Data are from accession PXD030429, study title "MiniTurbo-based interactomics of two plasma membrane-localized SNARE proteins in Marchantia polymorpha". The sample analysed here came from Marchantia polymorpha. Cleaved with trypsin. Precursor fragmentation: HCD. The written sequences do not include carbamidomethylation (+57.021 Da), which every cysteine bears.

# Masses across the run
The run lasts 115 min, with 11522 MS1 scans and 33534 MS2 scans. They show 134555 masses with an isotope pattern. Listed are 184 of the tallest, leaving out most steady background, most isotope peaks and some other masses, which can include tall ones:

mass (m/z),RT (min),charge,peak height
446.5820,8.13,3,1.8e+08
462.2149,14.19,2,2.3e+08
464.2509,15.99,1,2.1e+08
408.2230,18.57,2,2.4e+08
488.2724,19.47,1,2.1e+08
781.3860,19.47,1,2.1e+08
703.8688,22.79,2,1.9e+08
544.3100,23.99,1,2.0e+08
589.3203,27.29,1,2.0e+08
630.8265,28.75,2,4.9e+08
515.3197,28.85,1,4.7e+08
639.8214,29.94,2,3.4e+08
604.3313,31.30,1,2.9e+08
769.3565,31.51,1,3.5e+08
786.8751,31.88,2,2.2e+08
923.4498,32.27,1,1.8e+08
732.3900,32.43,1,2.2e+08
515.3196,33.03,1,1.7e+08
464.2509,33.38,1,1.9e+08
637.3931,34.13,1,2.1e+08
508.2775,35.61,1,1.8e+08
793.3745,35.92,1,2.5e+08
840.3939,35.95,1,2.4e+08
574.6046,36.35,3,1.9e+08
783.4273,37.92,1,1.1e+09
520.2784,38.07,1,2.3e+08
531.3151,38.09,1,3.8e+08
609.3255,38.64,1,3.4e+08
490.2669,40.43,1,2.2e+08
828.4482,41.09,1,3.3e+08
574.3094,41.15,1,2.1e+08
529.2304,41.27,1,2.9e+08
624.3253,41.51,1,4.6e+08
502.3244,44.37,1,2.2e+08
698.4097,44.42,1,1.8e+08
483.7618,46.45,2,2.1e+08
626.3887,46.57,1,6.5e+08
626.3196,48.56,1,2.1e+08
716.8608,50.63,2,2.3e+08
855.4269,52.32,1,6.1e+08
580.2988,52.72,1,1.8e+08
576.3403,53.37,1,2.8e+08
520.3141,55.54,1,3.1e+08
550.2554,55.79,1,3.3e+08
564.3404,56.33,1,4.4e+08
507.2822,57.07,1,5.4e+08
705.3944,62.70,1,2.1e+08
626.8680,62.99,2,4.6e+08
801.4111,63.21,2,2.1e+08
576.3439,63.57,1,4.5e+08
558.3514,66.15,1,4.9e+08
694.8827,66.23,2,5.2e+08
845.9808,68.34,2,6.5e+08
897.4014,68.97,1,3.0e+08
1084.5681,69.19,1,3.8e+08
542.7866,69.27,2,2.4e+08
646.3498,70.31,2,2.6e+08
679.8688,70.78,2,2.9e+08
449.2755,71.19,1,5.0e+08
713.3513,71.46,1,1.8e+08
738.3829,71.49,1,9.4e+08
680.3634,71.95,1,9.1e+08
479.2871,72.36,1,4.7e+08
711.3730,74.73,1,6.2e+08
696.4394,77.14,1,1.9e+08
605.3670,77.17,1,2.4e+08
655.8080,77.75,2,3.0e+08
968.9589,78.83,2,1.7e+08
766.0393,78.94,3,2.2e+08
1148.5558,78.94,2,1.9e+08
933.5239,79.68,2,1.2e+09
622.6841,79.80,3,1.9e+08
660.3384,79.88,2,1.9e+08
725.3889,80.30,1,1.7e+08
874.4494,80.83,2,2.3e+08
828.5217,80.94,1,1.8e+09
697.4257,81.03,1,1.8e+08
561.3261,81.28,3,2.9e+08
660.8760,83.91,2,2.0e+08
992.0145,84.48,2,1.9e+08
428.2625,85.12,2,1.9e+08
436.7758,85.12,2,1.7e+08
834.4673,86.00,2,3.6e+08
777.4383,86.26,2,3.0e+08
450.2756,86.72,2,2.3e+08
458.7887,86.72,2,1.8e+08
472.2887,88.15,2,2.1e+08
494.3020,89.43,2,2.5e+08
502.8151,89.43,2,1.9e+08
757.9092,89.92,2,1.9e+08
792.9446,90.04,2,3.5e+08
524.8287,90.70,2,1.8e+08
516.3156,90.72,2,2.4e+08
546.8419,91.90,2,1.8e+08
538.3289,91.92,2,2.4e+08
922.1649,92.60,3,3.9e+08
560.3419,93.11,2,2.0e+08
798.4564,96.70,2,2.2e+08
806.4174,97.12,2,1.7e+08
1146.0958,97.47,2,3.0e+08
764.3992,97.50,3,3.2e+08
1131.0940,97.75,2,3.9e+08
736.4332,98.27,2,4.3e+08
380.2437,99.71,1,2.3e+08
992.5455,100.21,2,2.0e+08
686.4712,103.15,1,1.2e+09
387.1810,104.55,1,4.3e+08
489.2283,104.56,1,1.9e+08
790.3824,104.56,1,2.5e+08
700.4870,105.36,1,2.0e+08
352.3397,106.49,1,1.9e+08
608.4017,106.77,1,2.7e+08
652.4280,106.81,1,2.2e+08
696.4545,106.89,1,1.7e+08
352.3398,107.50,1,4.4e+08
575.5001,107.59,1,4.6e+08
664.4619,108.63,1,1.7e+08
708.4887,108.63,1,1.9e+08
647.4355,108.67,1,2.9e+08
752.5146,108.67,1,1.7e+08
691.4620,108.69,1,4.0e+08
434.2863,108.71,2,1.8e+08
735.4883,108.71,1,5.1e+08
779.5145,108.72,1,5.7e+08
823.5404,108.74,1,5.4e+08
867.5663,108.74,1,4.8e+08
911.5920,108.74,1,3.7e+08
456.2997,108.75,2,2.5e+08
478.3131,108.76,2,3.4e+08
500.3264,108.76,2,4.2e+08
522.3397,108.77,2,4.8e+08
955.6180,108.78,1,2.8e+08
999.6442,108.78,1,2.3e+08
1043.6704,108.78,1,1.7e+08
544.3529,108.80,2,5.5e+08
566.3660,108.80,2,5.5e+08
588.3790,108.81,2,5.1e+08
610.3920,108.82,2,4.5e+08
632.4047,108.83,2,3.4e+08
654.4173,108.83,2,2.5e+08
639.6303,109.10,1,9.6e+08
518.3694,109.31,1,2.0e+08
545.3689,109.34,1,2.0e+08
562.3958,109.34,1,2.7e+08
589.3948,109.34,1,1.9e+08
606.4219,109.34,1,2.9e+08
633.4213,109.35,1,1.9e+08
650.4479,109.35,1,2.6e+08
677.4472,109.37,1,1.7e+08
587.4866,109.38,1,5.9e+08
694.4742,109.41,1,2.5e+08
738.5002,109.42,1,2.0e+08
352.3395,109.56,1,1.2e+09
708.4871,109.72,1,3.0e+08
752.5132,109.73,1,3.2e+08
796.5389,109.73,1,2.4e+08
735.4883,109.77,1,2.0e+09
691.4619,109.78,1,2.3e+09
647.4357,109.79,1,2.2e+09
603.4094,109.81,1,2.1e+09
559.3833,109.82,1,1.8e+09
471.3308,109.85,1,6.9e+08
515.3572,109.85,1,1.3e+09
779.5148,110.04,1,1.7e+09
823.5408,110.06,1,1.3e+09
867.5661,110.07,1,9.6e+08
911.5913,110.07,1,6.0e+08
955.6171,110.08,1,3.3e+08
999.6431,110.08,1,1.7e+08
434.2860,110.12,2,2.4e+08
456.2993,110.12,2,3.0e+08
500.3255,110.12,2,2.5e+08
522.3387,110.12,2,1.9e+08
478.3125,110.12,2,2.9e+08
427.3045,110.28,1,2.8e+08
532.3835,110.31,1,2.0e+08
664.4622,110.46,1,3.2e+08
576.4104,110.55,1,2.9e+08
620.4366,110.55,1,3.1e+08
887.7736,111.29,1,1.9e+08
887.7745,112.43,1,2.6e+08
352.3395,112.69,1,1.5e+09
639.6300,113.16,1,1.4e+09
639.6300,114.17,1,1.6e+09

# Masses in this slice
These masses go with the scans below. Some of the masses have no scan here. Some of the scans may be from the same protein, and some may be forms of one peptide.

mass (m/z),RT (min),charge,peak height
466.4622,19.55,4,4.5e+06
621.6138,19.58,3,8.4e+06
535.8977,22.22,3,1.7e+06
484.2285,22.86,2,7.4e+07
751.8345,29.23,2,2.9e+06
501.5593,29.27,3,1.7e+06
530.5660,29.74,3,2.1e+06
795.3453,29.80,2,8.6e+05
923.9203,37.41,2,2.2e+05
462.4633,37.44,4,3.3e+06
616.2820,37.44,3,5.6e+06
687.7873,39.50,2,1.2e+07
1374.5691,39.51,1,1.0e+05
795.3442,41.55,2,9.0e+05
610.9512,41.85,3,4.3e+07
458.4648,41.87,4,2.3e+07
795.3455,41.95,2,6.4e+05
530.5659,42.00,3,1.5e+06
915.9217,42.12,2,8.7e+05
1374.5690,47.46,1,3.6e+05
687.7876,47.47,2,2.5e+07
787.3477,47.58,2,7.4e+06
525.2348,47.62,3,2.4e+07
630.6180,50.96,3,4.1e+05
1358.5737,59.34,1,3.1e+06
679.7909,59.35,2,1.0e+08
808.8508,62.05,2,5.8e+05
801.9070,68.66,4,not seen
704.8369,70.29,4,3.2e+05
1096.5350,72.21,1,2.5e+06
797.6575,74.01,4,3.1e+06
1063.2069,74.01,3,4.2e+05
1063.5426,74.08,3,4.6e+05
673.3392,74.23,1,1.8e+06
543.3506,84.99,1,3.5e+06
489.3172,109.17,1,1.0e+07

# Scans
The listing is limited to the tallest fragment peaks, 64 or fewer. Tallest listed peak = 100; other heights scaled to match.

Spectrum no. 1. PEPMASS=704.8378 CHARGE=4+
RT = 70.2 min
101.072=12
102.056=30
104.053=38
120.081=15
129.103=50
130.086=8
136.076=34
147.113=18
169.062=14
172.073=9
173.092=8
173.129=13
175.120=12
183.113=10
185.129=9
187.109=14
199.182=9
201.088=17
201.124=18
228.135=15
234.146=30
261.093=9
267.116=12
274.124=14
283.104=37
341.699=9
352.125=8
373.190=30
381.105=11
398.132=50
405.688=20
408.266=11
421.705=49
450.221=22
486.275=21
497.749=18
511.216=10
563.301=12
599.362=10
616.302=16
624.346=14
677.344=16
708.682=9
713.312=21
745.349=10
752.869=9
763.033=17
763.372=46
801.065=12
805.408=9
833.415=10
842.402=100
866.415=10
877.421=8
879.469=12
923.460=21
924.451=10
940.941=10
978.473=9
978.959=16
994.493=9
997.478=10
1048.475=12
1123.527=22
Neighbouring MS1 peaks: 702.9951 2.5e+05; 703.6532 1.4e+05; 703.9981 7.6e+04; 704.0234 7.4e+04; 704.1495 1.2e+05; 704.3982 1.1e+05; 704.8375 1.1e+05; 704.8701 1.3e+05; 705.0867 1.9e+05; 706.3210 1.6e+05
Putative peptide: EGNDLYMEMKESKVINEQNISESK with an M+1 precursor (90%)
Source protein: ATP synthase subunit beta, chloroplastic (atpB, P06284)
Annotation:
  101.072 immonium Q
  102.056 a1
  104.053 immonium M
  129.103 y1-H2O
  130.086 y1-NH3
  136.076 immonium Y
  147.113 y1
  169.062 b2-H2O
  173.092 y3-H2O++
  234.146 y2
  283.104 b3-H2O
  398.132 b4-H2O
  450.221 y4
  511.216 b5-H2O
  563.301 y5
  677.344 y6
  708.682 y18+++
  763.033 y19+++
  763.372 y19+++ M+1
  805.408 y7
  923.460 y16-H2O++
  1048.475 y9

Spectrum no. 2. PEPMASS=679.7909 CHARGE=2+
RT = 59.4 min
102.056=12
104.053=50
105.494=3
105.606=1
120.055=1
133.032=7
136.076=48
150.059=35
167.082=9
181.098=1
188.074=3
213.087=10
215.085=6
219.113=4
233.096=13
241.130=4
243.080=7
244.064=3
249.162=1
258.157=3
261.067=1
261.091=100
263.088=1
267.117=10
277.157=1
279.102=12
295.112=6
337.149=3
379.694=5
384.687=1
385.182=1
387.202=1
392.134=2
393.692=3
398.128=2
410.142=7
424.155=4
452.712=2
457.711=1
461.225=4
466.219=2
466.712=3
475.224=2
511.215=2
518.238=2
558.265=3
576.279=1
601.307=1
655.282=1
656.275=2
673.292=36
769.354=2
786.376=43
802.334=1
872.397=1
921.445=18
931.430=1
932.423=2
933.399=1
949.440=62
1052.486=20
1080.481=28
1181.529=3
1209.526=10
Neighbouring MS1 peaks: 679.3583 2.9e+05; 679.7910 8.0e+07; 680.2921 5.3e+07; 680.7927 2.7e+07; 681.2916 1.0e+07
Putative peptide: TREGNDLYMEM (99%)
Source protein: ATP synthase subunit beta, chloroplastic (atpB, P06284)
Annotation:
  102.056 immonium E
  104.053 immonium M
  136.076 immonium Y
  150.059 y1
  241.130 b2-NH3
  249.162 internal LY-CO
  258.157 b2
  261.091 y2-H2O
  267.117 internal YM-CO
  277.157 internal LY
  279.102 y2
  295.112 internal YM
  337.149 b6++
  384.687 b7-H2O++
  385.182 b7-NH3++
  387.202 b3
  392.134 y3-H2O
  393.692 b7++
  410.142 y3
  424.155 internal YME
  466.219 b8-H2O++
  466.712 b8-NH3++
  475.224 b8++
  558.265 b5
  655.282 b6-H2O
  673.292 b6
  769.354 b7-NH3
  786.376 b7
  921.445 a8
  931.430 b8-H2O
  949.440 b8
  1052.486 a9
  1080.481 b9
  1181.529 a10
  1209.526 b10

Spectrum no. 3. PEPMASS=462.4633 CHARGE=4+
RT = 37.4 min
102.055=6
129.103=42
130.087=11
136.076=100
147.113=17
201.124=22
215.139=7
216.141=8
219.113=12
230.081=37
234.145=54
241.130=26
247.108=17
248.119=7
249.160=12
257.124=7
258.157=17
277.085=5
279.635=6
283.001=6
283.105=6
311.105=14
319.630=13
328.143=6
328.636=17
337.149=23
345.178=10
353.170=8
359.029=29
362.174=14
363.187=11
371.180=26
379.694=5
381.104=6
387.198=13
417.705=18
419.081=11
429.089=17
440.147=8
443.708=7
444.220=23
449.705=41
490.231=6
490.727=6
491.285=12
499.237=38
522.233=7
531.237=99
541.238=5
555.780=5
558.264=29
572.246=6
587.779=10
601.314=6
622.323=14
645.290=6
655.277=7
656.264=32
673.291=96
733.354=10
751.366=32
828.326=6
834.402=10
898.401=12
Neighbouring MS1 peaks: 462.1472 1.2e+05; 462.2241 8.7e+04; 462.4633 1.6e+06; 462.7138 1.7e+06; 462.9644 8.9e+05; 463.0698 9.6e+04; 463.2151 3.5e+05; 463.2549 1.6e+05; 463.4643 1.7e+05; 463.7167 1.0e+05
Against scan 2, the neutral mass is about 488.26 Da heavier. Recurring here: scan 2's b2, b3, b5, b6 and b6++. Shifted by that mass: that scan's y3 to 898.401 (y7 here).
Putative peptide: TREGNDLYM[+15.9949]EMKESK (99%)
Source protein: ATP synthase subunit beta, chloroplastic (atpB, P06284)
Annotation:
  102.055 immonium E
  129.103 y1-H2O
  130.087 y1-NH3
  136.076 immonium Y
  147.113 y1
  234.145 y2
  241.130 b2-NH3
  258.157 b2
  277.085 internal M[+15.9949]E
  279.635 b5++
  311.105 internal YM[+15.9949]
  328.143 b6-H2O++
  328.636 b6-NH3++
  337.149 b6++
  345.178 y3-H2O
  363.187 y3
  387.198 b3
  417.705 y7-CH4SO++
  440.147 internal YM[+15.9949]E
  444.220 b4
  449.705 y7++
  491.285 y4
  499.237 y8-CH4SO++
  522.233 y8-H2O++
  531.237 y8++
  541.238 b5-NH3
  555.780 y9-CH4SO++
  558.264 b5
  587.779 y9++
  622.323 y5
  645.290 y10++
  655.277 b6-H2O
  656.264 b6-NH3
  673.291 b6
  733.354 y6-H2O
  751.366 y6
  834.402 y7-CH4SO
  898.401 y7

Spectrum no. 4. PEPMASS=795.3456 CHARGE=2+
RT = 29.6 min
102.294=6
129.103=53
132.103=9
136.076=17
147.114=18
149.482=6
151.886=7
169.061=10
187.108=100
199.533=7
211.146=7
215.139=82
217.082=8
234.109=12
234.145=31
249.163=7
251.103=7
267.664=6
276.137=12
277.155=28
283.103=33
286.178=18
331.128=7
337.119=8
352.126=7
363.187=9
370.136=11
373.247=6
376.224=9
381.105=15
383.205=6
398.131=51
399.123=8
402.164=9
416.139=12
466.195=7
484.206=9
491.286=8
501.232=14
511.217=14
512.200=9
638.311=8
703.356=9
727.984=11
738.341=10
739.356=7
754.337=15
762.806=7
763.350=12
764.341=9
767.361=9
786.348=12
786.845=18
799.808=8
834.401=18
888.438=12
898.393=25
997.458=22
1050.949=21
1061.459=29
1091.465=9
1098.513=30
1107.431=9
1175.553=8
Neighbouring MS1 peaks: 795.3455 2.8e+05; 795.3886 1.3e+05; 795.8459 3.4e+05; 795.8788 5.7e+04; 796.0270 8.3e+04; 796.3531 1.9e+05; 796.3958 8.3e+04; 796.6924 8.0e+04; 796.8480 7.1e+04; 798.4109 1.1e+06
Against scan 3, the neutral mass is about 257.15 Da lighter. Shared peaks include scan 3's y1, y2, y3, y4 and y7. Shifted by that mass: that scan's b6 to 416.139 (b4 here).
Putative peptide: EGNDLYMEM[+15.9949]KESK (98%)
Source protein: ATP synthase subunit beta, chloroplastic (atpB, P06284)
Annotation:
  129.103 y1-H2O
  136.076 immonium Y
  147.114 y1
  169.061 b2-H2O
  234.145 y2
  283.103 b3-H2O
  363.187 y3
  398.131 b4-H2O
  399.123 b4-NH3
  416.139 b4
  491.286 y4
  511.217 b5-H2O
  512.200 b5-NH3
  638.311 y5
  703.356 y6-CH4SO
  767.361 y6
  786.348 prec-H2O++
  786.845 prec-NH3++
  834.401 y7-CH4SO
  898.393 y7
  997.458 y8-CH4SO
  1061.459 y8

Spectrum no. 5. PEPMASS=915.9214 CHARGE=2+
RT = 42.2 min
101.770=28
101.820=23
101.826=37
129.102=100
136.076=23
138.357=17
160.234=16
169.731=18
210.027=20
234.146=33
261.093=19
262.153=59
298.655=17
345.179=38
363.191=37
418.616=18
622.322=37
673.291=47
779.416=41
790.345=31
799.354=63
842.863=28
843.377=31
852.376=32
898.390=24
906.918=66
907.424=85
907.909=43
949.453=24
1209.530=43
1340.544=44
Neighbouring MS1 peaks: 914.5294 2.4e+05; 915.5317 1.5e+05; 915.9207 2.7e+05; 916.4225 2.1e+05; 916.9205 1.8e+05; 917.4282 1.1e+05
Compared with scan 3, this peptide measures about 16.00 Da lighter. Shared peaks include scan 3's b6, y2, y3 and y5.
Putative peptide: TREGNDLYMEMKESK (99%)
Source protein: ATP synthase subunit beta, chloroplastic (atpB, P06284)
Annotation:
  129.102 y1-H2O
  136.076 immonium Y
  234.146 y2
  345.179 y3-H2O
  363.191 y3
  622.322 y5
  673.291 b6
  790.345 b13-H2O++
  799.354 b13++
  842.863 b14++
  906.918 prec-H2O++
  907.424 prec-NH3++
  949.453 b8
  1209.530 b10
  1340.544 b11

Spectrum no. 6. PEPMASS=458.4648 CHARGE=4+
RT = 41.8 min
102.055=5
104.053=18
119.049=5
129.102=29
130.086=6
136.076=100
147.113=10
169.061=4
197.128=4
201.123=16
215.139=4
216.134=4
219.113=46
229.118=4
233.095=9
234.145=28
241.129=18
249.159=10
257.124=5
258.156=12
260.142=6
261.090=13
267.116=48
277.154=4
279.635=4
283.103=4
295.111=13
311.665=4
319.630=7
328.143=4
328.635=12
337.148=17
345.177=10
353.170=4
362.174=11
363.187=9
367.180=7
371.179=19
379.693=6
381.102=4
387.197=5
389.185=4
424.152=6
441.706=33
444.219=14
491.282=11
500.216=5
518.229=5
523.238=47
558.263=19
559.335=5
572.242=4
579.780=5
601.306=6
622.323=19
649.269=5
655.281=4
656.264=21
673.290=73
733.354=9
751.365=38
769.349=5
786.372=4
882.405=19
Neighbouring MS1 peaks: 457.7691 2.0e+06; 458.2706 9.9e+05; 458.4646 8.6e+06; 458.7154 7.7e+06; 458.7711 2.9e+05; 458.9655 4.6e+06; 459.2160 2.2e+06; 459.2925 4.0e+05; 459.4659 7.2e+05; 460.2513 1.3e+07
Same neutral mass as scan 5, at another charge and at about the same time. Recurring here: that scan's b6, y2, y3 and y5.
Putative peptide: TREGNDLYMEMKESK (99%)
Source protein: ATP synthase subunit beta, chloroplastic (atpB, P06284)
Annotation:
  102.055 immonium E
  104.053 immonium M
  129.102 y1-H2O
  130.086 y1-NH3
  136.076 immonium Y
  147.113 y1
  201.123 internal DL-CO
  216.134 y2-H2O
  229.118 internal DL
  233.095 internal ME-CO
  234.145 y2
  241.129 b2-NH3
  249.159 internal LY-CO
  258.156 b2
  260.142 internal MK
  261.090 internal ME
  267.116 internal YM-CO
  277.154 internal LY
  279.635 b5++
  295.111 internal YM
  311.665 y5++
  328.143 b6-H2O++
  328.635 b6-NH3++
  337.148 b6++
  345.177 y3-H2O
  363.187 y3
  367.180 y6-H2O++
  387.197 b3
  389.185 internal EMK
  424.152 internal YME
  441.706 y7++
  444.219 b4
  491.282 y4
  518.229 internal EMKE
  523.238 y8++
  558.263 b5
  579.780 y9++
  622.323 y5
  655.281 b6-H2O
  656.264 b6-NH3
  673.290 b6
  733.354 y6-H2O
  751.365 y6
  769.349 b7-NH3
  786.372 b7
  882.405 y7

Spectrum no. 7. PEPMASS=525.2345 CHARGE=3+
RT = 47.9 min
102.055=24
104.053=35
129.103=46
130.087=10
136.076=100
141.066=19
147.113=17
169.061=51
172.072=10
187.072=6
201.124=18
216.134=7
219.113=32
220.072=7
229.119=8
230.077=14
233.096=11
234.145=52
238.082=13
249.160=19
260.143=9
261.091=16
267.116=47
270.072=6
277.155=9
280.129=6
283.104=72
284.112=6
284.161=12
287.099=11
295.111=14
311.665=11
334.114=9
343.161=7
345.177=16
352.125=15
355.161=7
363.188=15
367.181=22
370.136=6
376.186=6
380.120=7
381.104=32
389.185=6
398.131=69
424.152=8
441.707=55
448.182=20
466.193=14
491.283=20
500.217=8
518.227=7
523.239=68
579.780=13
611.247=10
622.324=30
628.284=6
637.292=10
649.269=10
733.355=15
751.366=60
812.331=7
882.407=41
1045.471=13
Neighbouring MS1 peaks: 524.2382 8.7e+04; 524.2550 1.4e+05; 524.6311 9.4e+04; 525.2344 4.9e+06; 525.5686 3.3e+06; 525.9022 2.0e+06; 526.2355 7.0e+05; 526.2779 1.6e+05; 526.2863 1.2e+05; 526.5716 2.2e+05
Relative to scan 4, the neutral mass is about 15.99 Da lighter. The peaks in common include scan 4's y1, y2, y3 and y4. Shifted by that mass: that scan's y5 to 622.324, y6 to 751.366, y7 to 882.407, y8 to 1045.471.
Putative peptide: EGNDLYMEMKESK (99%)
Source protein: ATP synthase subunit beta, chloroplastic (atpB, P06284)
Annotation:
  102.055 a1
  104.053 immonium M
  129.103 y1-H2O
  130.087 y1-NH3
  136.076 immonium Y
  147.113 y1
  169.061 b2-H2O
  172.072 internal GN
  187.072 b2
  201.124 internal DL-CO
  216.134 y2-H2O
  229.119 internal DL
  230.077 internal ND
  233.096 internal ME-CO
  234.145 y2
  249.160 internal LY-CO
  260.143 internal MK
  261.091 internal ME
  267.116 internal YM-CO
  277.155 internal LY
  283.104 b3-H2O
  287.099 internal GND
  295.111 internal YM
  311.665 y5++
  343.161 internal NDL
  345.177 y3-H2O
  363.188 y3
  367.181 y6-H2O++
  376.186 y6++
  389.185 internal EMK
  398.131 b4-H2O
  424.152 internal YME
  441.707 y7++
  491.283 y4
  518.227 internal EMKE
  523.239 y8++
  579.780 y9++
  622.324 y5
  628.284 y10-H2O++
  637.292 y10++
  733.355 y6-H2O
  751.366 y6
  882.407 y7
  1045.471 y8

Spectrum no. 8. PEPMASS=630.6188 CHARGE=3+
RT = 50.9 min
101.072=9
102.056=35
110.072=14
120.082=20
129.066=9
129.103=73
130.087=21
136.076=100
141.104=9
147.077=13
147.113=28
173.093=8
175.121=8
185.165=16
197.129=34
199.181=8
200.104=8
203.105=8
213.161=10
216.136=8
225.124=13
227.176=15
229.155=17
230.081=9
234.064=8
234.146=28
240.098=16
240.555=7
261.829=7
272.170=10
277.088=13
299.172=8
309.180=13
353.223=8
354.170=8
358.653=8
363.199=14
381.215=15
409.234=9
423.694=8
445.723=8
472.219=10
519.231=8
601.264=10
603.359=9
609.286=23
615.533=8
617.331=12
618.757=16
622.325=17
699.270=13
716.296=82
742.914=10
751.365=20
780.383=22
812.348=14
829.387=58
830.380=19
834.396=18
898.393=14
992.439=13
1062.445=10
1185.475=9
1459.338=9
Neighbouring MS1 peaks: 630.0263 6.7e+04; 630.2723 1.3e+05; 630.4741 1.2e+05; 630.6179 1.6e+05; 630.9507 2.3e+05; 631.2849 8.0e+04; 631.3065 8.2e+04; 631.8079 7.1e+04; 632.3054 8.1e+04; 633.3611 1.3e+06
Against scan 3, the neutral mass is about 43.01 Da heavier. Recurring here: that scan's y1, y2, y5, y6 and y7. Moved by the same mass, divided by the ion's charge: that scan's b5 to 601.264, b6 to 716.296, b6++ to 358.653.
Putative peptide: [+43.0058]-TREGNDLYM[+15.9949]EMKESK (80%)
Source protein: ATP synthase subunit beta, chloroplastic (atpB, P06284), if the peptide is right
Annotation:
  102.056 immonium E
  129.103 y1-H2O
  130.087 y1-NH3
  136.076 immonium Y
  147.113 y1
  173.093 y3-H2O++
  216.136 y2-H2O
  234.146 y2
  277.088 internal M[+15.9949]E
  358.653 b6++
  601.264 b5
  609.286 prec-CH4SO+++
  622.325 y5
  699.270 b6-NH3
  716.296 b6
  751.365 y6
  812.348 b7-NH3
  829.387 b7
  898.393 y7
  992.439 b8

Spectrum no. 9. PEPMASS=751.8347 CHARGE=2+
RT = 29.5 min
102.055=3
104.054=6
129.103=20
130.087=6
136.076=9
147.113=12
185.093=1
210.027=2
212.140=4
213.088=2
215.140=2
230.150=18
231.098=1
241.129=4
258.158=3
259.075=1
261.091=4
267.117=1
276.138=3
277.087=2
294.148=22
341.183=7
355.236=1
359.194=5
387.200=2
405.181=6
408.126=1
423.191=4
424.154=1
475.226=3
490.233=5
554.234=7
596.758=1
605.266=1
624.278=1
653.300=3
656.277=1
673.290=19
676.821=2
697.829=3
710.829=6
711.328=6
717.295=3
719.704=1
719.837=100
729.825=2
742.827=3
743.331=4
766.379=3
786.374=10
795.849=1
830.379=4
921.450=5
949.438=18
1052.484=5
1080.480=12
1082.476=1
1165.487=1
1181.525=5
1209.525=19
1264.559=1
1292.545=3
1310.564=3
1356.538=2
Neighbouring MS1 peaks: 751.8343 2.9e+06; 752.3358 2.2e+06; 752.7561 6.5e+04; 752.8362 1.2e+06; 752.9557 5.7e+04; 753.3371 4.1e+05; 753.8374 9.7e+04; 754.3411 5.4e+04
Compared with scan 3, the neutral mass is about 344.17 Da lighter. Shared peaks include scan 3's b2, b3, b6 and y1. Moved by the same mass: scan 3's y7 to 554.234 (y4 here).
Putative peptide: TREGNDLYMEM[+15.9949]K (99%)
Source protein: ATP synthase subunit beta, chloroplastic (atpB, P06284)
Annotation:
  102.055 immonium E
  104.054 immonium M
  129.103 y1-H2O
  130.087 y1-NH3
  136.076 immonium Y
  147.113 y1
  230.150 y2-CH4SO
  241.129 b2-NH3
  258.158 b2
  259.075 internal EM[+15.9949]-H2O
  261.091 internal ME
  276.138 y2-H2O
  277.087 internal EM[+15.9949]
  294.148 y2
  359.194 y3-CH4SO
  387.200 b3
  405.181 y3-H2O
  408.126 internal MEM[+15.9949]
  423.191 y3
  424.154 internal YME
  475.226 b8++
  490.233 y4-CH4SO
  554.234 y4
  596.758 b10-NH3++
  605.266 b10++
  653.300 y5-CH4SO
  673.290 b6
  717.295 y5
  719.837 prec-CH4SO++
  742.827 prec-H2O++
  743.331 prec-H2O++ M+1
  766.379 y6-CH4SO
  786.374 b7
  830.379 y6
  949.438 b8
  1052.484 a9
  1080.480 b9
  1181.525 a10
  1209.525 b10

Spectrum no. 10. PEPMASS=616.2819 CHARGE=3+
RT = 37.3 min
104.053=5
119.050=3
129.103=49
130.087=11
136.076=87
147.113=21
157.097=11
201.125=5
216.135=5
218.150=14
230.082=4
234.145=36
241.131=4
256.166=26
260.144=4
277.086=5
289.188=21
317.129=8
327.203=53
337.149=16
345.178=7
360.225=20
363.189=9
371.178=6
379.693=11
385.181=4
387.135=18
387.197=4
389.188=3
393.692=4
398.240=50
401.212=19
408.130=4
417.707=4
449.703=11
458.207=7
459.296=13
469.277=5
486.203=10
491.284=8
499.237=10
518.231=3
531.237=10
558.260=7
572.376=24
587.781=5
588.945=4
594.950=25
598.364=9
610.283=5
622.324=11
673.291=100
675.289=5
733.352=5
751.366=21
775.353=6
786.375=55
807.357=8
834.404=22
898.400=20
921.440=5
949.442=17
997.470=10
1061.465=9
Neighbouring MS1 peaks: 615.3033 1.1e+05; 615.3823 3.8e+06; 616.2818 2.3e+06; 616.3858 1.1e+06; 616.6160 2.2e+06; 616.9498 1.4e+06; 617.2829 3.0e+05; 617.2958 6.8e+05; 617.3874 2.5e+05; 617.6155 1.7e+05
The same neutral mass as scan 3, in a different charge state and at about the same time. Shared peaks include that scan's y3, y4, y5, y6, y7, y7++, y8++ and y9++.
Putative peptide: TREGNDLYM[+15.9949]EMKESK (99%)
Source protein: ATP synthase subunit beta, chloroplastic (atpB, P06284)
Annotation:
  104.053 immonium M
  129.103 y1-H2O
  130.087 y1-NH3
  136.076 immonium Y
  147.113 y1
  216.135 y2-H2O
  234.145 y2
  241.131 b2-NH3
  260.144 internal MK
  277.086 internal M[+15.9949]E
  337.149 b6++
  345.178 y3-H2O
  363.189 y3
  371.178 internal EMK-H2O
  385.181 b7-NH3++
  387.197 b3
  389.188 internal EMK
  393.692 b7++
  417.707 y7-CH4SO++
  449.703 y7++
  491.284 y4
  499.237 y8-CH4SO++
  518.231 internal EMKE
  531.237 y8++
  558.260 b5
  587.781 y9++
  594.950 prec-CH4SO+++
  610.283 prec-H2O+++
  622.324 y5
  673.291 b6
  733.352 y6-H2O
  751.366 y6
  786.375 b7
  807.357 b13++
  834.404 y7-CH4SO
  898.400 y7
  921.440 a8
  949.442 b8
  997.470 y8-CH4SO
  1061.465 y8

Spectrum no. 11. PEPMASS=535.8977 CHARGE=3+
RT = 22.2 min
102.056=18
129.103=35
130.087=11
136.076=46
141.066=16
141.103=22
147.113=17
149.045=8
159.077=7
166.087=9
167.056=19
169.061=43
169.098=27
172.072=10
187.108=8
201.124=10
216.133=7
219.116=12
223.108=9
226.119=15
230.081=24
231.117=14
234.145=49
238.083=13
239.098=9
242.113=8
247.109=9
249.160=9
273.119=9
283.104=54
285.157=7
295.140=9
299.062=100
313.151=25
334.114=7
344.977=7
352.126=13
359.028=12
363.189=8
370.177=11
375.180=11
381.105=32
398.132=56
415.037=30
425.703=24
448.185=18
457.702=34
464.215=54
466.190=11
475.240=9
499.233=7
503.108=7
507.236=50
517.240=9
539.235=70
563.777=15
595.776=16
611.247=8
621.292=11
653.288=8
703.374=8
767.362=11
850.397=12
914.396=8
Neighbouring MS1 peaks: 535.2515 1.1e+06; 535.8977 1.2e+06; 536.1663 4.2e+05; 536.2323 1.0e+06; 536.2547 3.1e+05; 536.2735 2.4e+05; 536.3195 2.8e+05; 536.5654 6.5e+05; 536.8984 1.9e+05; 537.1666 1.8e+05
Relative to scan 4, this peptide measures about 15.99 Da heavier. Recurring here: scan 4's y1, y2, y3 and y6. Moved by the same mass: scan 4's y7 to 914.396.
Putative peptide: EGNDLYM[+15.9949]EM[+15.9949]KESK (99%)
Source protein: ATP synthase subunit beta, chloroplastic (atpB, P06284)
Annotation:
  102.056 a1
  129.103 y1-H2O
  130.087 y1-NH3
  136.076 immonium Y
  147.113 y1
  159.077 a2
  169.061 b2-H2O
  216.133 y2-H2O
  234.145 y2
  273.119 a3
  283.104 b3-H2O
  363.189 y3
  375.180 y6-H2O++
  398.132 b4-H2O
  425.703 y7-CH4SO++
  457.702 y7++
  507.236 y8-CH4SO++
  539.235 y8++
  563.777 y9-CH4SO++
  595.776 y9++
  621.292 y5-NH3
  653.288 y10++
  767.362 y6
  850.397 y7-CH4SO
  914.396 y7

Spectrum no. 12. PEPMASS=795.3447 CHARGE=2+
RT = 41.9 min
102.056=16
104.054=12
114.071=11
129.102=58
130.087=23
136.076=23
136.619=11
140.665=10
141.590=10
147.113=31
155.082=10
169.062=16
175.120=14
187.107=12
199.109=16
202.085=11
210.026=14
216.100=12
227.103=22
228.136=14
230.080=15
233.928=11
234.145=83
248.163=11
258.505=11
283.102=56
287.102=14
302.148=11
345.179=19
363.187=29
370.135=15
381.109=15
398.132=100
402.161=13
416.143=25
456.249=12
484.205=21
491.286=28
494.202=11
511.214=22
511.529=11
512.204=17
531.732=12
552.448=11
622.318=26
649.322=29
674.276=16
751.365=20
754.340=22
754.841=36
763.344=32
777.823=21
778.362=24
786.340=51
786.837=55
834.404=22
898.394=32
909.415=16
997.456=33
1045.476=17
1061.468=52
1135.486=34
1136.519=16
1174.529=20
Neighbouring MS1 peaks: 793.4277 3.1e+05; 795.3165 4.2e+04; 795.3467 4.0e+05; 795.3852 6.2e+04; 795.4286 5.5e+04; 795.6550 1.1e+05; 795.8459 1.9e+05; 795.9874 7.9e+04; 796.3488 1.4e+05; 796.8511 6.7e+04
Same precursor as scan 4, but 12 min later. A modification may sit on another residue here, which would move the fragments between the two sites. Recurring here: scan 4's b4, y1, y2, y3, y4, y7 and y8.
Putative peptide: EGNDLYM[+15.9949]EMKESK (99%)
Source protein: ATP synthase subunit beta, chloroplastic (atpB, P06284)
Annotation:
  102.056 a1
  104.054 immonium M
  129.102 y1-H2O
  130.087 y1-NH3
  136.076 immonium Y
  147.113 y1
  169.062 b2-H2O
  234.145 y2
  283.102 b3-H2O
  345.179 y3-H2O
  363.187 y3
  398.132 b4-H2O
  416.143 b4
  491.286 y4
  511.214 b5-H2O
  512.204 b5-NH3
  622.318 y5
  674.276 b6-H2O
  751.365 y6
  763.344 prec-CH4SO++
  786.340 prec-H2O++
  786.837 prec-NH3++
  834.404 y7-CH4SO
  898.394 y7
  1061.468 y8
  1174.529 y9

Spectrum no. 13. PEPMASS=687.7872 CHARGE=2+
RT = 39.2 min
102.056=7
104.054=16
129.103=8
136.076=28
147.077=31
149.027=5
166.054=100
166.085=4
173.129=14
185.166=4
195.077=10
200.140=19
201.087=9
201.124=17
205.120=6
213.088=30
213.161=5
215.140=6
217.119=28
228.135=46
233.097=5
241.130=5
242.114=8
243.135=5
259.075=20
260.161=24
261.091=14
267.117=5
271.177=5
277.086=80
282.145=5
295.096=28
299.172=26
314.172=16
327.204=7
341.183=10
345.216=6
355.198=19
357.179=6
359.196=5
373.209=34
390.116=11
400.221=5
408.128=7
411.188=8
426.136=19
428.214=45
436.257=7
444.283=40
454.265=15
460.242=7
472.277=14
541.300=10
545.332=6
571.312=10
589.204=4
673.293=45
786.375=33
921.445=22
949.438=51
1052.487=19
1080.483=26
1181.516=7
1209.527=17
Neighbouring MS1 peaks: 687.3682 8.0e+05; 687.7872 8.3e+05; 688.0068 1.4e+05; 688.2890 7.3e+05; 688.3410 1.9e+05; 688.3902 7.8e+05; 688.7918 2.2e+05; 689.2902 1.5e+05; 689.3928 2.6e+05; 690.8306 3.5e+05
Against scan 2, this peptide measures about 15.99 Da heavier. Shared peaks include scan 2's b6, b7, b8, b9 and b10. Moved by the same mass: that scan's y1 to 166.054, y2 to 295.096, y3 to 426.136.
Putative peptide: TREGNDLYMEM[+15.9949] (99%)
Source protein: ATP synthase subunit beta, chloroplastic (atpB, P06284)
Annotation:
  102.056 immonium E
  104.054 immonium M
  136.076 immonium Y
  166.054 y1
  241.130 b2-NH3
  277.086 y2-H2O
  295.096 y2
  408.128 y3-H2O
  426.136 y3
  589.204 y4
  673.293 b6
  786.375 b7
  921.445 a8
  949.438 b8
  1052.487 a9
  1080.483 b9
  1209.527 b10

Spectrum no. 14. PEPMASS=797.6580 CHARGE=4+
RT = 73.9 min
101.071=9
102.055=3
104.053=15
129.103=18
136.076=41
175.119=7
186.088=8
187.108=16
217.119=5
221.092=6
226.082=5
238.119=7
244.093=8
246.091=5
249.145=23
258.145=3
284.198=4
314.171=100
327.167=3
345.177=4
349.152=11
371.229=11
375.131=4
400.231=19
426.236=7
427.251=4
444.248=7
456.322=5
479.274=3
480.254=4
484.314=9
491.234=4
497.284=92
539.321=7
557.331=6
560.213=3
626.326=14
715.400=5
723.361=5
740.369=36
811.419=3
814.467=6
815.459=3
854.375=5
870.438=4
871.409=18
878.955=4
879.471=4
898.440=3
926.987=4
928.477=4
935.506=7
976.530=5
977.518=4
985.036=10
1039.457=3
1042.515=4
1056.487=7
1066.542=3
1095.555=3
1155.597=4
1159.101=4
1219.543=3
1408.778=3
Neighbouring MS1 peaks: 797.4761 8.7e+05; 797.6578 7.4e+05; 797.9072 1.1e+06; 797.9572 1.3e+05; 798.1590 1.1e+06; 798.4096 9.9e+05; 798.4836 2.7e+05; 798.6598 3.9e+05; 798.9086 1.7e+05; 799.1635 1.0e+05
Putative peptide: ESKVINEQNISESKVALVYGQMNEPPGAR (99%)
Source protein: ATP synthase subunit beta, chloroplastic (atpB, P06284)
Annotation:
  101.071 immonium Q
  102.055 a1
  104.053 immonium M
  136.076 immonium Y
  175.119 y1
  186.088 internal GQ
  221.092 internal YG
  226.082 internal NE-H2O
  244.093 internal NE
  246.091 internal MN
  249.145 y5++
  284.198 internal VAL
  327.167 b3-H2O
  345.177 b3
  349.152 internal YGQ
  375.131 internal MNE
  400.231 y4
  426.236 b4-H2O
  444.248 b4
  480.254 y5-NH3
  491.234 y9-H2O++
  497.284 y5
  539.321 b5-H2O
  557.331 b5
  626.326 y6
  740.369 y7
  854.375 y8-NH3
  870.438 b16-NH3++
  871.409 y8
  878.955 b16++
  926.987 b17-NH3++
  928.477 b8
  935.506 b17++
  976.530 b18-NH3++
  985.036 b18++
  1039.457 y10-NH3
  1042.515 b9
  1056.487 y10
  1155.597 b10
  1159.101 b21++
  1219.543 y11

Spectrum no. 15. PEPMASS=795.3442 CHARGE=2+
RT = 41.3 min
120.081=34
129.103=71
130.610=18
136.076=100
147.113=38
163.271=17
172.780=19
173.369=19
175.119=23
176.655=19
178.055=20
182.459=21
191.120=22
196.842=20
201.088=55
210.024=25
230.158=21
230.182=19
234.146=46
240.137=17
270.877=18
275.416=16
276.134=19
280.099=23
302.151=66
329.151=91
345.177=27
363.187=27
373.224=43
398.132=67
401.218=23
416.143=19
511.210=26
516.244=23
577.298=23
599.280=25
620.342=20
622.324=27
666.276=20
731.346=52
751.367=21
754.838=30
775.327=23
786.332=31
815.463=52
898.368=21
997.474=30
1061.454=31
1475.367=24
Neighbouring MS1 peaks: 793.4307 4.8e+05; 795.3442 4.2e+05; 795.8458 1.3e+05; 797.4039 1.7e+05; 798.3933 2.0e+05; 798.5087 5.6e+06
Same precursor as scan 12. The peaks in common include that scan's b4, y1, y2, y3, y5, y6 and y8.
Putative peptide: EGNDLYM[+15.9949]EMKESK (99%)
Source protein: ATP synthase subunit beta, chloroplastic (atpB, P06284)
Annotation:
  129.103 y1-H2O
  136.076 immonium Y
  147.113 y1
  234.146 y2
  345.177 y3-H2O
  363.187 y3
  398.132 b4-H2O
  416.143 b4
  511.210 b5-H2O
  622.324 y5
  751.367 y6
  775.327 b7-CH4SO
  786.332 prec-H2O++
  997.474 y8-CH4SO
  1061.454 y8

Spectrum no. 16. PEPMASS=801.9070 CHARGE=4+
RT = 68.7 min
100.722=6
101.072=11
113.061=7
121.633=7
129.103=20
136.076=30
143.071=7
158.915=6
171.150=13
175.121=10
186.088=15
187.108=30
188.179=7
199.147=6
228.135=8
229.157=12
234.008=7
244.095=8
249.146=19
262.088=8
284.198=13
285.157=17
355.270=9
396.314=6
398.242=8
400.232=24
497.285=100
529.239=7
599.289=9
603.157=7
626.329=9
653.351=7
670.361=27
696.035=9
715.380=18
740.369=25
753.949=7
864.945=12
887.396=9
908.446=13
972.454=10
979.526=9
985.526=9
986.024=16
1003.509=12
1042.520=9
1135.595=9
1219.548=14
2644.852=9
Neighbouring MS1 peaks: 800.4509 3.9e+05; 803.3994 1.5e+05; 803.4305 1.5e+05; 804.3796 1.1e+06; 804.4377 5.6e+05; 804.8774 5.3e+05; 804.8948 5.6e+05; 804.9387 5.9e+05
Putative peptide: ESKVINEQNISESKVALVYGQM[+15.9949]NEPPGAR with an M+1 precursor (90%)
Source protein: ATP synthase subunit beta, chloroplastic (atpB, P06284)
Annotation:
  101.072 immonium Q
  136.076 immonium Y
  175.121 y1
  249.146 y5++
  284.198 internal VAL
  400.232 y4
  497.285 y5
  626.329 y6
  740.369 y7
  864.945 y16-NH3++
  1042.520 b9

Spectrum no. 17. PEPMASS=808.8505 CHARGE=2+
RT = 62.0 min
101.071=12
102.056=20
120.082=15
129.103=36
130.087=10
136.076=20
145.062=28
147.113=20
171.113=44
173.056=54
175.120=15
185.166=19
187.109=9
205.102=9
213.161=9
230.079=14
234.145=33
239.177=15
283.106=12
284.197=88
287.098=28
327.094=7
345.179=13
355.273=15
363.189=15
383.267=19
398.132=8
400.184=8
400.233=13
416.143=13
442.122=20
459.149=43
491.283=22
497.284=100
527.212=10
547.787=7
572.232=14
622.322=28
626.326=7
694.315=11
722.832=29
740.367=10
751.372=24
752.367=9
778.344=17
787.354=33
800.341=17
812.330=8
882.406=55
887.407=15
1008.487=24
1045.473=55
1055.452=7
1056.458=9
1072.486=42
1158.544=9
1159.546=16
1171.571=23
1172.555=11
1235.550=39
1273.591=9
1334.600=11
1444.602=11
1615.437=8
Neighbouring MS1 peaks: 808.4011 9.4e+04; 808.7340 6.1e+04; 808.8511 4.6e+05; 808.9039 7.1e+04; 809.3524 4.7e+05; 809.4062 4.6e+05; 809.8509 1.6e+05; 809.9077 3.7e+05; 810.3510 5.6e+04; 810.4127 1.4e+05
Compared with scan 7, this peptide measures about 43.00 Da heavier. Recurring here: scan 7's y1, y2, y3, y4, y5, y6, y7 and y8. Shifted by that mass: scan 7's b2 to 230.079.
Putative peptide: [+43.0058]-EGNDLYMEMKESK (90%)
Source protein: ATP synthase subunit beta, chloroplastic (atpB, P06284)
Annotation:
  102.056 immonium E
  129.103 y1-H2O
  130.087 y1-NH3
  136.076 immonium Y
  145.062 a1
  147.113 y1
  173.056 b1
  230.079 b2
  234.145 y2
  287.098 internal GND
  327.094 b3-NH3
  345.179 y3-H2O
  363.189 y3
  400.184 internal GNDL
  442.122 b4-NH3
  459.149 b4
  491.283 y4
  572.232 b5
  622.322 y5
  694.315 y11++
  722.832 y12++
  751.372 y6
  800.341 prec-NH3++
  882.406 y7
  1045.473 y8
  1158.544 y9
  1273.591 y10

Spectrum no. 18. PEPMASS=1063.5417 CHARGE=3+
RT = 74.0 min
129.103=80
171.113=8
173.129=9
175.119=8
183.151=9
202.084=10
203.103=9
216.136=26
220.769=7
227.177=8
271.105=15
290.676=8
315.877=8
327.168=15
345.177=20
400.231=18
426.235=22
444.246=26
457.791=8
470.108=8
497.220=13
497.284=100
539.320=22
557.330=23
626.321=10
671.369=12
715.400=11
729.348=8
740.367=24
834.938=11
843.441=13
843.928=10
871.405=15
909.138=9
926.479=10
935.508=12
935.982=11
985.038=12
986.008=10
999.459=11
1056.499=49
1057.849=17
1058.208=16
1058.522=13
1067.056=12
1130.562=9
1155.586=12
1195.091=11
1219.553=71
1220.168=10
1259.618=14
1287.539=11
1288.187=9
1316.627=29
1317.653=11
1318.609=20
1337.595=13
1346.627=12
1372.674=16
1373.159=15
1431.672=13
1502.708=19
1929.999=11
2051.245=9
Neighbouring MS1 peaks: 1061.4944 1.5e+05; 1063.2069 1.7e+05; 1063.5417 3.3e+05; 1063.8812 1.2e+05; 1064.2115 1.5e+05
Putative peptide: ESKVINEQNISESKVALVYGQMNEPPGAR with an M+1 precursor (65%); or ESKVINEQ[+0.9840]NISESKVALVYGQMNEPPGAR (20%); or ESKVINEQN[+0.9840]ISESKVALVYGQMNEPPGAR (15%)
Either deamidation, or the instrument picked a heavier isotope.
Source protein: ATP synthase subunit beta, chloroplastic (atpB, P06284)
Annotation, assuming the first:
  171.113 internal VA
  175.119 y1
  216.136 internal SK
  327.168 b3-H2O
  345.177 b3
  400.231 y4
  426.235 b4-H2O
  444.246 b4
  497.284 y5
  539.320 b5-H2O
  557.330 b5
  626.321 y6
  671.369 b6
  740.367 y7
  834.938 b15-NH3++
  843.441 b15++
  871.405 y8
  926.479 b17-H2O++
  935.508 b17++
  985.038 b18++
  999.459 y9
  1056.499 y10
  1130.562 y21++
  1155.586 b10
  1219.553 y11
  1318.609 y12
  1372.674 y25++

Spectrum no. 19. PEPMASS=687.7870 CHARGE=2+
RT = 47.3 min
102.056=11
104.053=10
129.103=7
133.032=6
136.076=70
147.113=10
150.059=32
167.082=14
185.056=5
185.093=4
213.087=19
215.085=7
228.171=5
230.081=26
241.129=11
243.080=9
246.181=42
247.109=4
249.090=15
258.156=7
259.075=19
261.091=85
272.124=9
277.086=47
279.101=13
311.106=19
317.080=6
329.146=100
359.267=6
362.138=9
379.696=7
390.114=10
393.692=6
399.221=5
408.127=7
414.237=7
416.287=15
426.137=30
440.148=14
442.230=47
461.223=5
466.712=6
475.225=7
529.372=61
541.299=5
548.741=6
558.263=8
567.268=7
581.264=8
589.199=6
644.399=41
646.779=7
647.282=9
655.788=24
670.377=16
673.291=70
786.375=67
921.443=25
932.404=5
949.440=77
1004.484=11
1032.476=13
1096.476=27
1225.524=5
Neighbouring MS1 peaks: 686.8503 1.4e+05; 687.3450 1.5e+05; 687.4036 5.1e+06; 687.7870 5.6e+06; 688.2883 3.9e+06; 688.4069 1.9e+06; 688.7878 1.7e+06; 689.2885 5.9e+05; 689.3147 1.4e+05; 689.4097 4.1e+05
Same precursor as scan 13, but 8 min later. A modification may sit on another residue here, which would move the fragments between the two sites. Shared peaks include that scan's b6, b7, b8, y3 and y4.
Putative peptide: TREGNDLYM[+15.9949]EM (99%)
Source protein: ATP synthase subunit beta, chloroplastic (atpB, P06284)
Annotation:
  102.056 immonium E
  104.053 immonium M
  136.076 immonium Y
  150.059 y1
  241.129 b2-NH3
  249.090 internal M[+15.9949]E-CO
  258.156 b2
  259.075 internal M[+15.9949]E-H2O
  261.091 y2-H2O
  277.086 internal M[+15.9949]E
  279.101 y2
  311.106 internal YM[+15.9949]
  362.138 y3-CH4SO
  393.692 b7++
  408.127 y3-H2O
  426.137 y3
  440.148 internal YM[+15.9949]E
  466.712 b8-NH3++
  475.225 b8++
  548.741 b9++
  558.263 b5
  589.199 y4
  655.788 prec-CH4SO++
  673.291 b6
  786.375 b7
  921.443 a8
  932.404 b8-NH3
  949.440 b8
  1032.476 b9-CH4SO
  1096.476 b9
  1225.524 b10

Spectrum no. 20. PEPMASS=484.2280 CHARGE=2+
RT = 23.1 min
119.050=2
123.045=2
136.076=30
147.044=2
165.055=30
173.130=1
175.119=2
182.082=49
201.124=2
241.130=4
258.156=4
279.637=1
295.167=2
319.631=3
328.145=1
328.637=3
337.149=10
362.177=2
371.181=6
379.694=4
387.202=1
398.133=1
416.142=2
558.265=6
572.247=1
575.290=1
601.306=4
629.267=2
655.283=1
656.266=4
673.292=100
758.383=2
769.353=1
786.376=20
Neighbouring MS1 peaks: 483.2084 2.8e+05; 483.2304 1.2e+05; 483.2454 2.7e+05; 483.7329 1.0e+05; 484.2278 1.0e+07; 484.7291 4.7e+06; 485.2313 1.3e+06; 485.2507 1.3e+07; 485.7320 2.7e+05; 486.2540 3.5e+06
Compared with scan 2, this peptide measures about 391.13 Da lighter. The peaks in common include scan 2's b2, b3, b5, b6, b6++ and b7.
Putative peptide: TREGNDLY (98%)
Source protein: ATP synthase subunit beta, chloroplastic (atpB, P06284)
Annotation:
  136.076 immonium Y
  182.082 y1
  241.130 b2-NH3
  258.156 b2
  279.637 b5++
  295.167 y2
  328.145 b6-H2O++
  328.637 b6-NH3++
  337.149 b6++
  387.202 b3
  416.142 internal EGND
  558.265 b5
  655.283 b6-H2O
  656.266 b6-NH3
  673.292 b6
  758.383 a7
  769.353 b7-NH3
  786.376 b7

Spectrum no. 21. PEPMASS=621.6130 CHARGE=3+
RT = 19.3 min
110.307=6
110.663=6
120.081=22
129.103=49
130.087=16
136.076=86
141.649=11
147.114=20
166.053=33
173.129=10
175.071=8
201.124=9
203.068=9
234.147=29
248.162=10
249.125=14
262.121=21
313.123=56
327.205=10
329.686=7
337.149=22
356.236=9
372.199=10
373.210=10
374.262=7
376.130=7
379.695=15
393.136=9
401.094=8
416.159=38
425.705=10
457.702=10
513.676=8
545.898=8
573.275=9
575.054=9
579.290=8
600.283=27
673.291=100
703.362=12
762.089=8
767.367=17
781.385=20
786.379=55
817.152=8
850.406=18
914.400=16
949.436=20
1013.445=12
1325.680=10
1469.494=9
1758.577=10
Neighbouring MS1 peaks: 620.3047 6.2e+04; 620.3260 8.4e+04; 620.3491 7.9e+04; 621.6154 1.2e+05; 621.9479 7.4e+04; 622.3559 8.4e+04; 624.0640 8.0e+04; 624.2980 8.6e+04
Relative to scan 3, the neutral mass is about 15.99 Da heavier. The peaks in common include that scan's b6, b6++, y1 and y2. Moved by the same mass, divided by the ion's charge: that scan's y6 to 767.367, y7 to 914.400, y7++ to 457.702.
Putative peptide: TREGNDLYM[+15.9949]EM[+15.9949]KESK (90%)
Source protein: ATP synthase subunit beta, chloroplastic (atpB, P06284)
Annotation:
  129.103 y1-H2O
  130.087 y1-NH3
  136.076 immonium Y
  147.114 y1
  234.147 y2
  337.149 b6++
  425.705 y7-CH4SO++
  457.702 y7++
  600.283 prec-CH4SO+++
  673.291 b6
  703.362 y6-CH4SO
  767.367 y6
  786.379 b7
  850.406 y7-CH4SO
  914.400 y7
  949.436 b8

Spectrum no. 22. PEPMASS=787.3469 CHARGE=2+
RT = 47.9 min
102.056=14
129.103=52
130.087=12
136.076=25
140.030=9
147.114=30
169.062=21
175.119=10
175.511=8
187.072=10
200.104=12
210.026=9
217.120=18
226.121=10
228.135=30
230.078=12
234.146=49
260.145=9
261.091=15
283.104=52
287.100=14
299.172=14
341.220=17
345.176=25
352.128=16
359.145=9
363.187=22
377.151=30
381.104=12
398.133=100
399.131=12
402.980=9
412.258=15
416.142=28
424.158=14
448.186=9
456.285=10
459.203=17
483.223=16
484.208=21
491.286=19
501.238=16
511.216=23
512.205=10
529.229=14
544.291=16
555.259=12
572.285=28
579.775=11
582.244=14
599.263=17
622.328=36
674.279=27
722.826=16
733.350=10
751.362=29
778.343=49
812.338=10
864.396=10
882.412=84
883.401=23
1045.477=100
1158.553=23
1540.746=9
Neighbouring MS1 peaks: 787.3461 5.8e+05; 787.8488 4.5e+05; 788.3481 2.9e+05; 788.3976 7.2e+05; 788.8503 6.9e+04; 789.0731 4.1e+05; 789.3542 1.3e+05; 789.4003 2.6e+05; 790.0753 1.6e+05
The same neutral mass as scan 7, at another charge and at about the same time. Shared peaks include scan 7's y2, y3, y4, y5, y6, y7, y8 and y9++.
Putative peptide: EGNDLYMEMKESK (99%)
Source protein: ATP synthase subunit beta, chloroplastic (atpB, P06284)
Annotation:
  102.056 a1
  129.103 y1-H2O
  130.087 y1-NH3
  136.076 immonium Y
  147.114 y1
  169.062 b2-H2O
  187.072 b2
  217.120 y2-NH3
  230.078 internal ND
  234.146 y2
  260.145 internal MK
  261.091 internal ME
  283.104 b3-H2O
  287.100 internal GND
  345.176 y3-H2O
  363.187 y3
  398.133 b4-H2O
  416.142 b4
  424.158 internal YME
  491.286 y4
  511.216 b5-H2O
  512.205 b5-NH3
  529.229 b5
  579.775 y9++
  622.328 y5
  674.279 b6-H2O
  722.826 y12++
  733.350 y6-H2O
  751.362 y6
  778.343 prec-H2O++
  864.396 y7-H2O
  882.412 y7
  1045.477 y8
  1158.553 y9

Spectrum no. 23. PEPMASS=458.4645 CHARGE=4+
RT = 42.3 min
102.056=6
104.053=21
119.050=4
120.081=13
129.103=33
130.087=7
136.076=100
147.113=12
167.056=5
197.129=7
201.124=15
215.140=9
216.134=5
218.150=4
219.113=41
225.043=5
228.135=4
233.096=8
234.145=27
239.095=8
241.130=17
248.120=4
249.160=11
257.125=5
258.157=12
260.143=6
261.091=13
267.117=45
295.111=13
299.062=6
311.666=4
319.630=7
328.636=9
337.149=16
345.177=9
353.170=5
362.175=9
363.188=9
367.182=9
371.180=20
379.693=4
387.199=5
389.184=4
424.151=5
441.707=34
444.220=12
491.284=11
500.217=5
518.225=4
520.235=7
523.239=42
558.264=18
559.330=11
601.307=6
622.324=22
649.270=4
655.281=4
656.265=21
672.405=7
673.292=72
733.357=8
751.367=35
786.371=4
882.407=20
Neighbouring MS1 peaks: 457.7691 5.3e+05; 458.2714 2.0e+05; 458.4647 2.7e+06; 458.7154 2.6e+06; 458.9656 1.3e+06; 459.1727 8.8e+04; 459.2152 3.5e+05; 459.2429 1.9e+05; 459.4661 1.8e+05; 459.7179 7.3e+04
The same neutral mass as scan 5, in a different charge state and at about the same time. Recurring here: that scan's b6, y2, y3 and y5.
Putative peptide: TREGNDLYMEMKESK (99%)
Source protein: ATP synthase subunit beta, chloroplastic (atpB, P06284)
Annotation:
  102.056 immonium E
  104.053 immonium M
  129.103 y1-H2O
  130.087 y1-NH3
  136.076 immonium Y
  147.113 y1
  216.134 y2-H2O
  233.096 internal ME-CO
  234.145 y2
  241.130 b2-NH3
  258.157 b2
  260.143 internal MK
  261.091 internal ME
  267.117 internal YM-CO
  295.111 internal YM
  311.666 y5++
  328.636 b6-NH3++
  337.149 b6++
  345.177 y3-H2O
  363.188 y3
  367.182 y6-H2O++
  387.199 b3
  389.184 internal EMK
  424.151 internal YME
  441.707 y7++
  444.220 b4
  491.284 y4
  523.239 y8++
  558.264 b5
  622.324 y5
  655.281 b6-H2O
  656.265 b6-NH3
  673.292 b6
  733.357 y6-H2O
  751.367 y6
  786.371 b7
  882.407 y7

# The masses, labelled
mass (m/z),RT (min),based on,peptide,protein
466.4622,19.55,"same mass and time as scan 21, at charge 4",TREGNDLYM[+15.9949]EM[+15.9949]KESK,atpB
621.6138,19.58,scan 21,TREGNDLYM[+15.9949]EM[+15.9949]KESK,atpB
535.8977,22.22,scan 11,EGNDLYM[+15.9949]EM[+15.9949]KESK,atpB
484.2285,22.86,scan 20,TREGNDLY,atpB
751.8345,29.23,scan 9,TREGNDLYMEM[+15.9949]K,atpB
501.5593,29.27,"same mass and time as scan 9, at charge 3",TREGNDLYMEM[+15.9949]K,atpB
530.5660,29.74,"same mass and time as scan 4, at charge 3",EGNDLYMEM[+15.9949]KESK,atpB
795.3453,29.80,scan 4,EGNDLYMEM[+15.9949]KESK,atpB
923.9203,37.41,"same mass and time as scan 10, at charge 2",TREGNDLYM[+15.9949]EMKESK,atpB
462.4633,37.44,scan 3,TREGNDLYM[+15.9949]EMKESK,atpB
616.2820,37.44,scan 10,TREGNDLYM[+15.9949]EMKESK,atpB
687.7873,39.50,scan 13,TREGNDLYMEM[+15.9949],atpB
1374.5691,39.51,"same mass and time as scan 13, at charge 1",TREGNDLYMEM[+15.9949],atpB
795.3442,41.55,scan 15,EGNDLYM[+15.9949]EMKESK,atpB
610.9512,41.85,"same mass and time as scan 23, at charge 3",TREGNDLYMEMKESK,atpB
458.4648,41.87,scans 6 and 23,TREGNDLYMEMKESK,atpB
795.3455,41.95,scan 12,EGNDLYM[+15.9949]EMKESK,atpB
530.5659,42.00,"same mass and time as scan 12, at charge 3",EGNDLYM[+15.9949]EMKESK,atpB
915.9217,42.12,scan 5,TREGNDLYMEMKESK,atpB
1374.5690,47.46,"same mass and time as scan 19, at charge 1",TREGNDLYM[+15.9949]EM,atpB
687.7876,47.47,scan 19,TREGNDLYM[+15.9949]EM,atpB
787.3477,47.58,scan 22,EGNDLYMEMKESK,atpB
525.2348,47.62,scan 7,EGNDLYMEMKESK,atpB
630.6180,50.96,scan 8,[+43.0058]-TREGNDLYM[+15.9949]EMKESK (uncertain),"atpB, if the peptide is right"
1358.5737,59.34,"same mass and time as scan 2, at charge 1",TREGNDLYMEM,atpB
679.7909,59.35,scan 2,TREGNDLYMEM,atpB
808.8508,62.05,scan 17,[+43.0058]-EGNDLYMEMKESK,atpB
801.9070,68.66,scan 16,ESKVINEQNISESKVALVYGQM[+15.9949]NEPPGAR with an M+1 precursor,atpB
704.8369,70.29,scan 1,EGNDLYMEMKESKVINEQNISESK with an M+1 precursor,atpB
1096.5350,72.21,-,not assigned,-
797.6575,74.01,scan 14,ESKVINEQNISESKVALVYGQMNEPPGAR,atpB
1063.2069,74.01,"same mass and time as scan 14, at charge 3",ESKVINEQNISESKVALVYGQMNEPPGAR,atpB
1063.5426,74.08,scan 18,ESKVINEQNISESKVALVYGQMNEPPGAR with an M+1 precursor (uncertain),atpB
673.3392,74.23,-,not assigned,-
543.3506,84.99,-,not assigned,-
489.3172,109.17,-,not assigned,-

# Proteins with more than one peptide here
- Scans 1, 2, 3, 4, 5, 6, 7, 9, 10, 11, 12, 13, 14, 15, 16, 17, 18, 19, 20, 21, 22 and 23: 7 peptides of ATP synthase subunit beta, chloroplastic (atpB, P06284). These scans cover residues 204-244 of its 492 residues. Scan 8 may belong here too.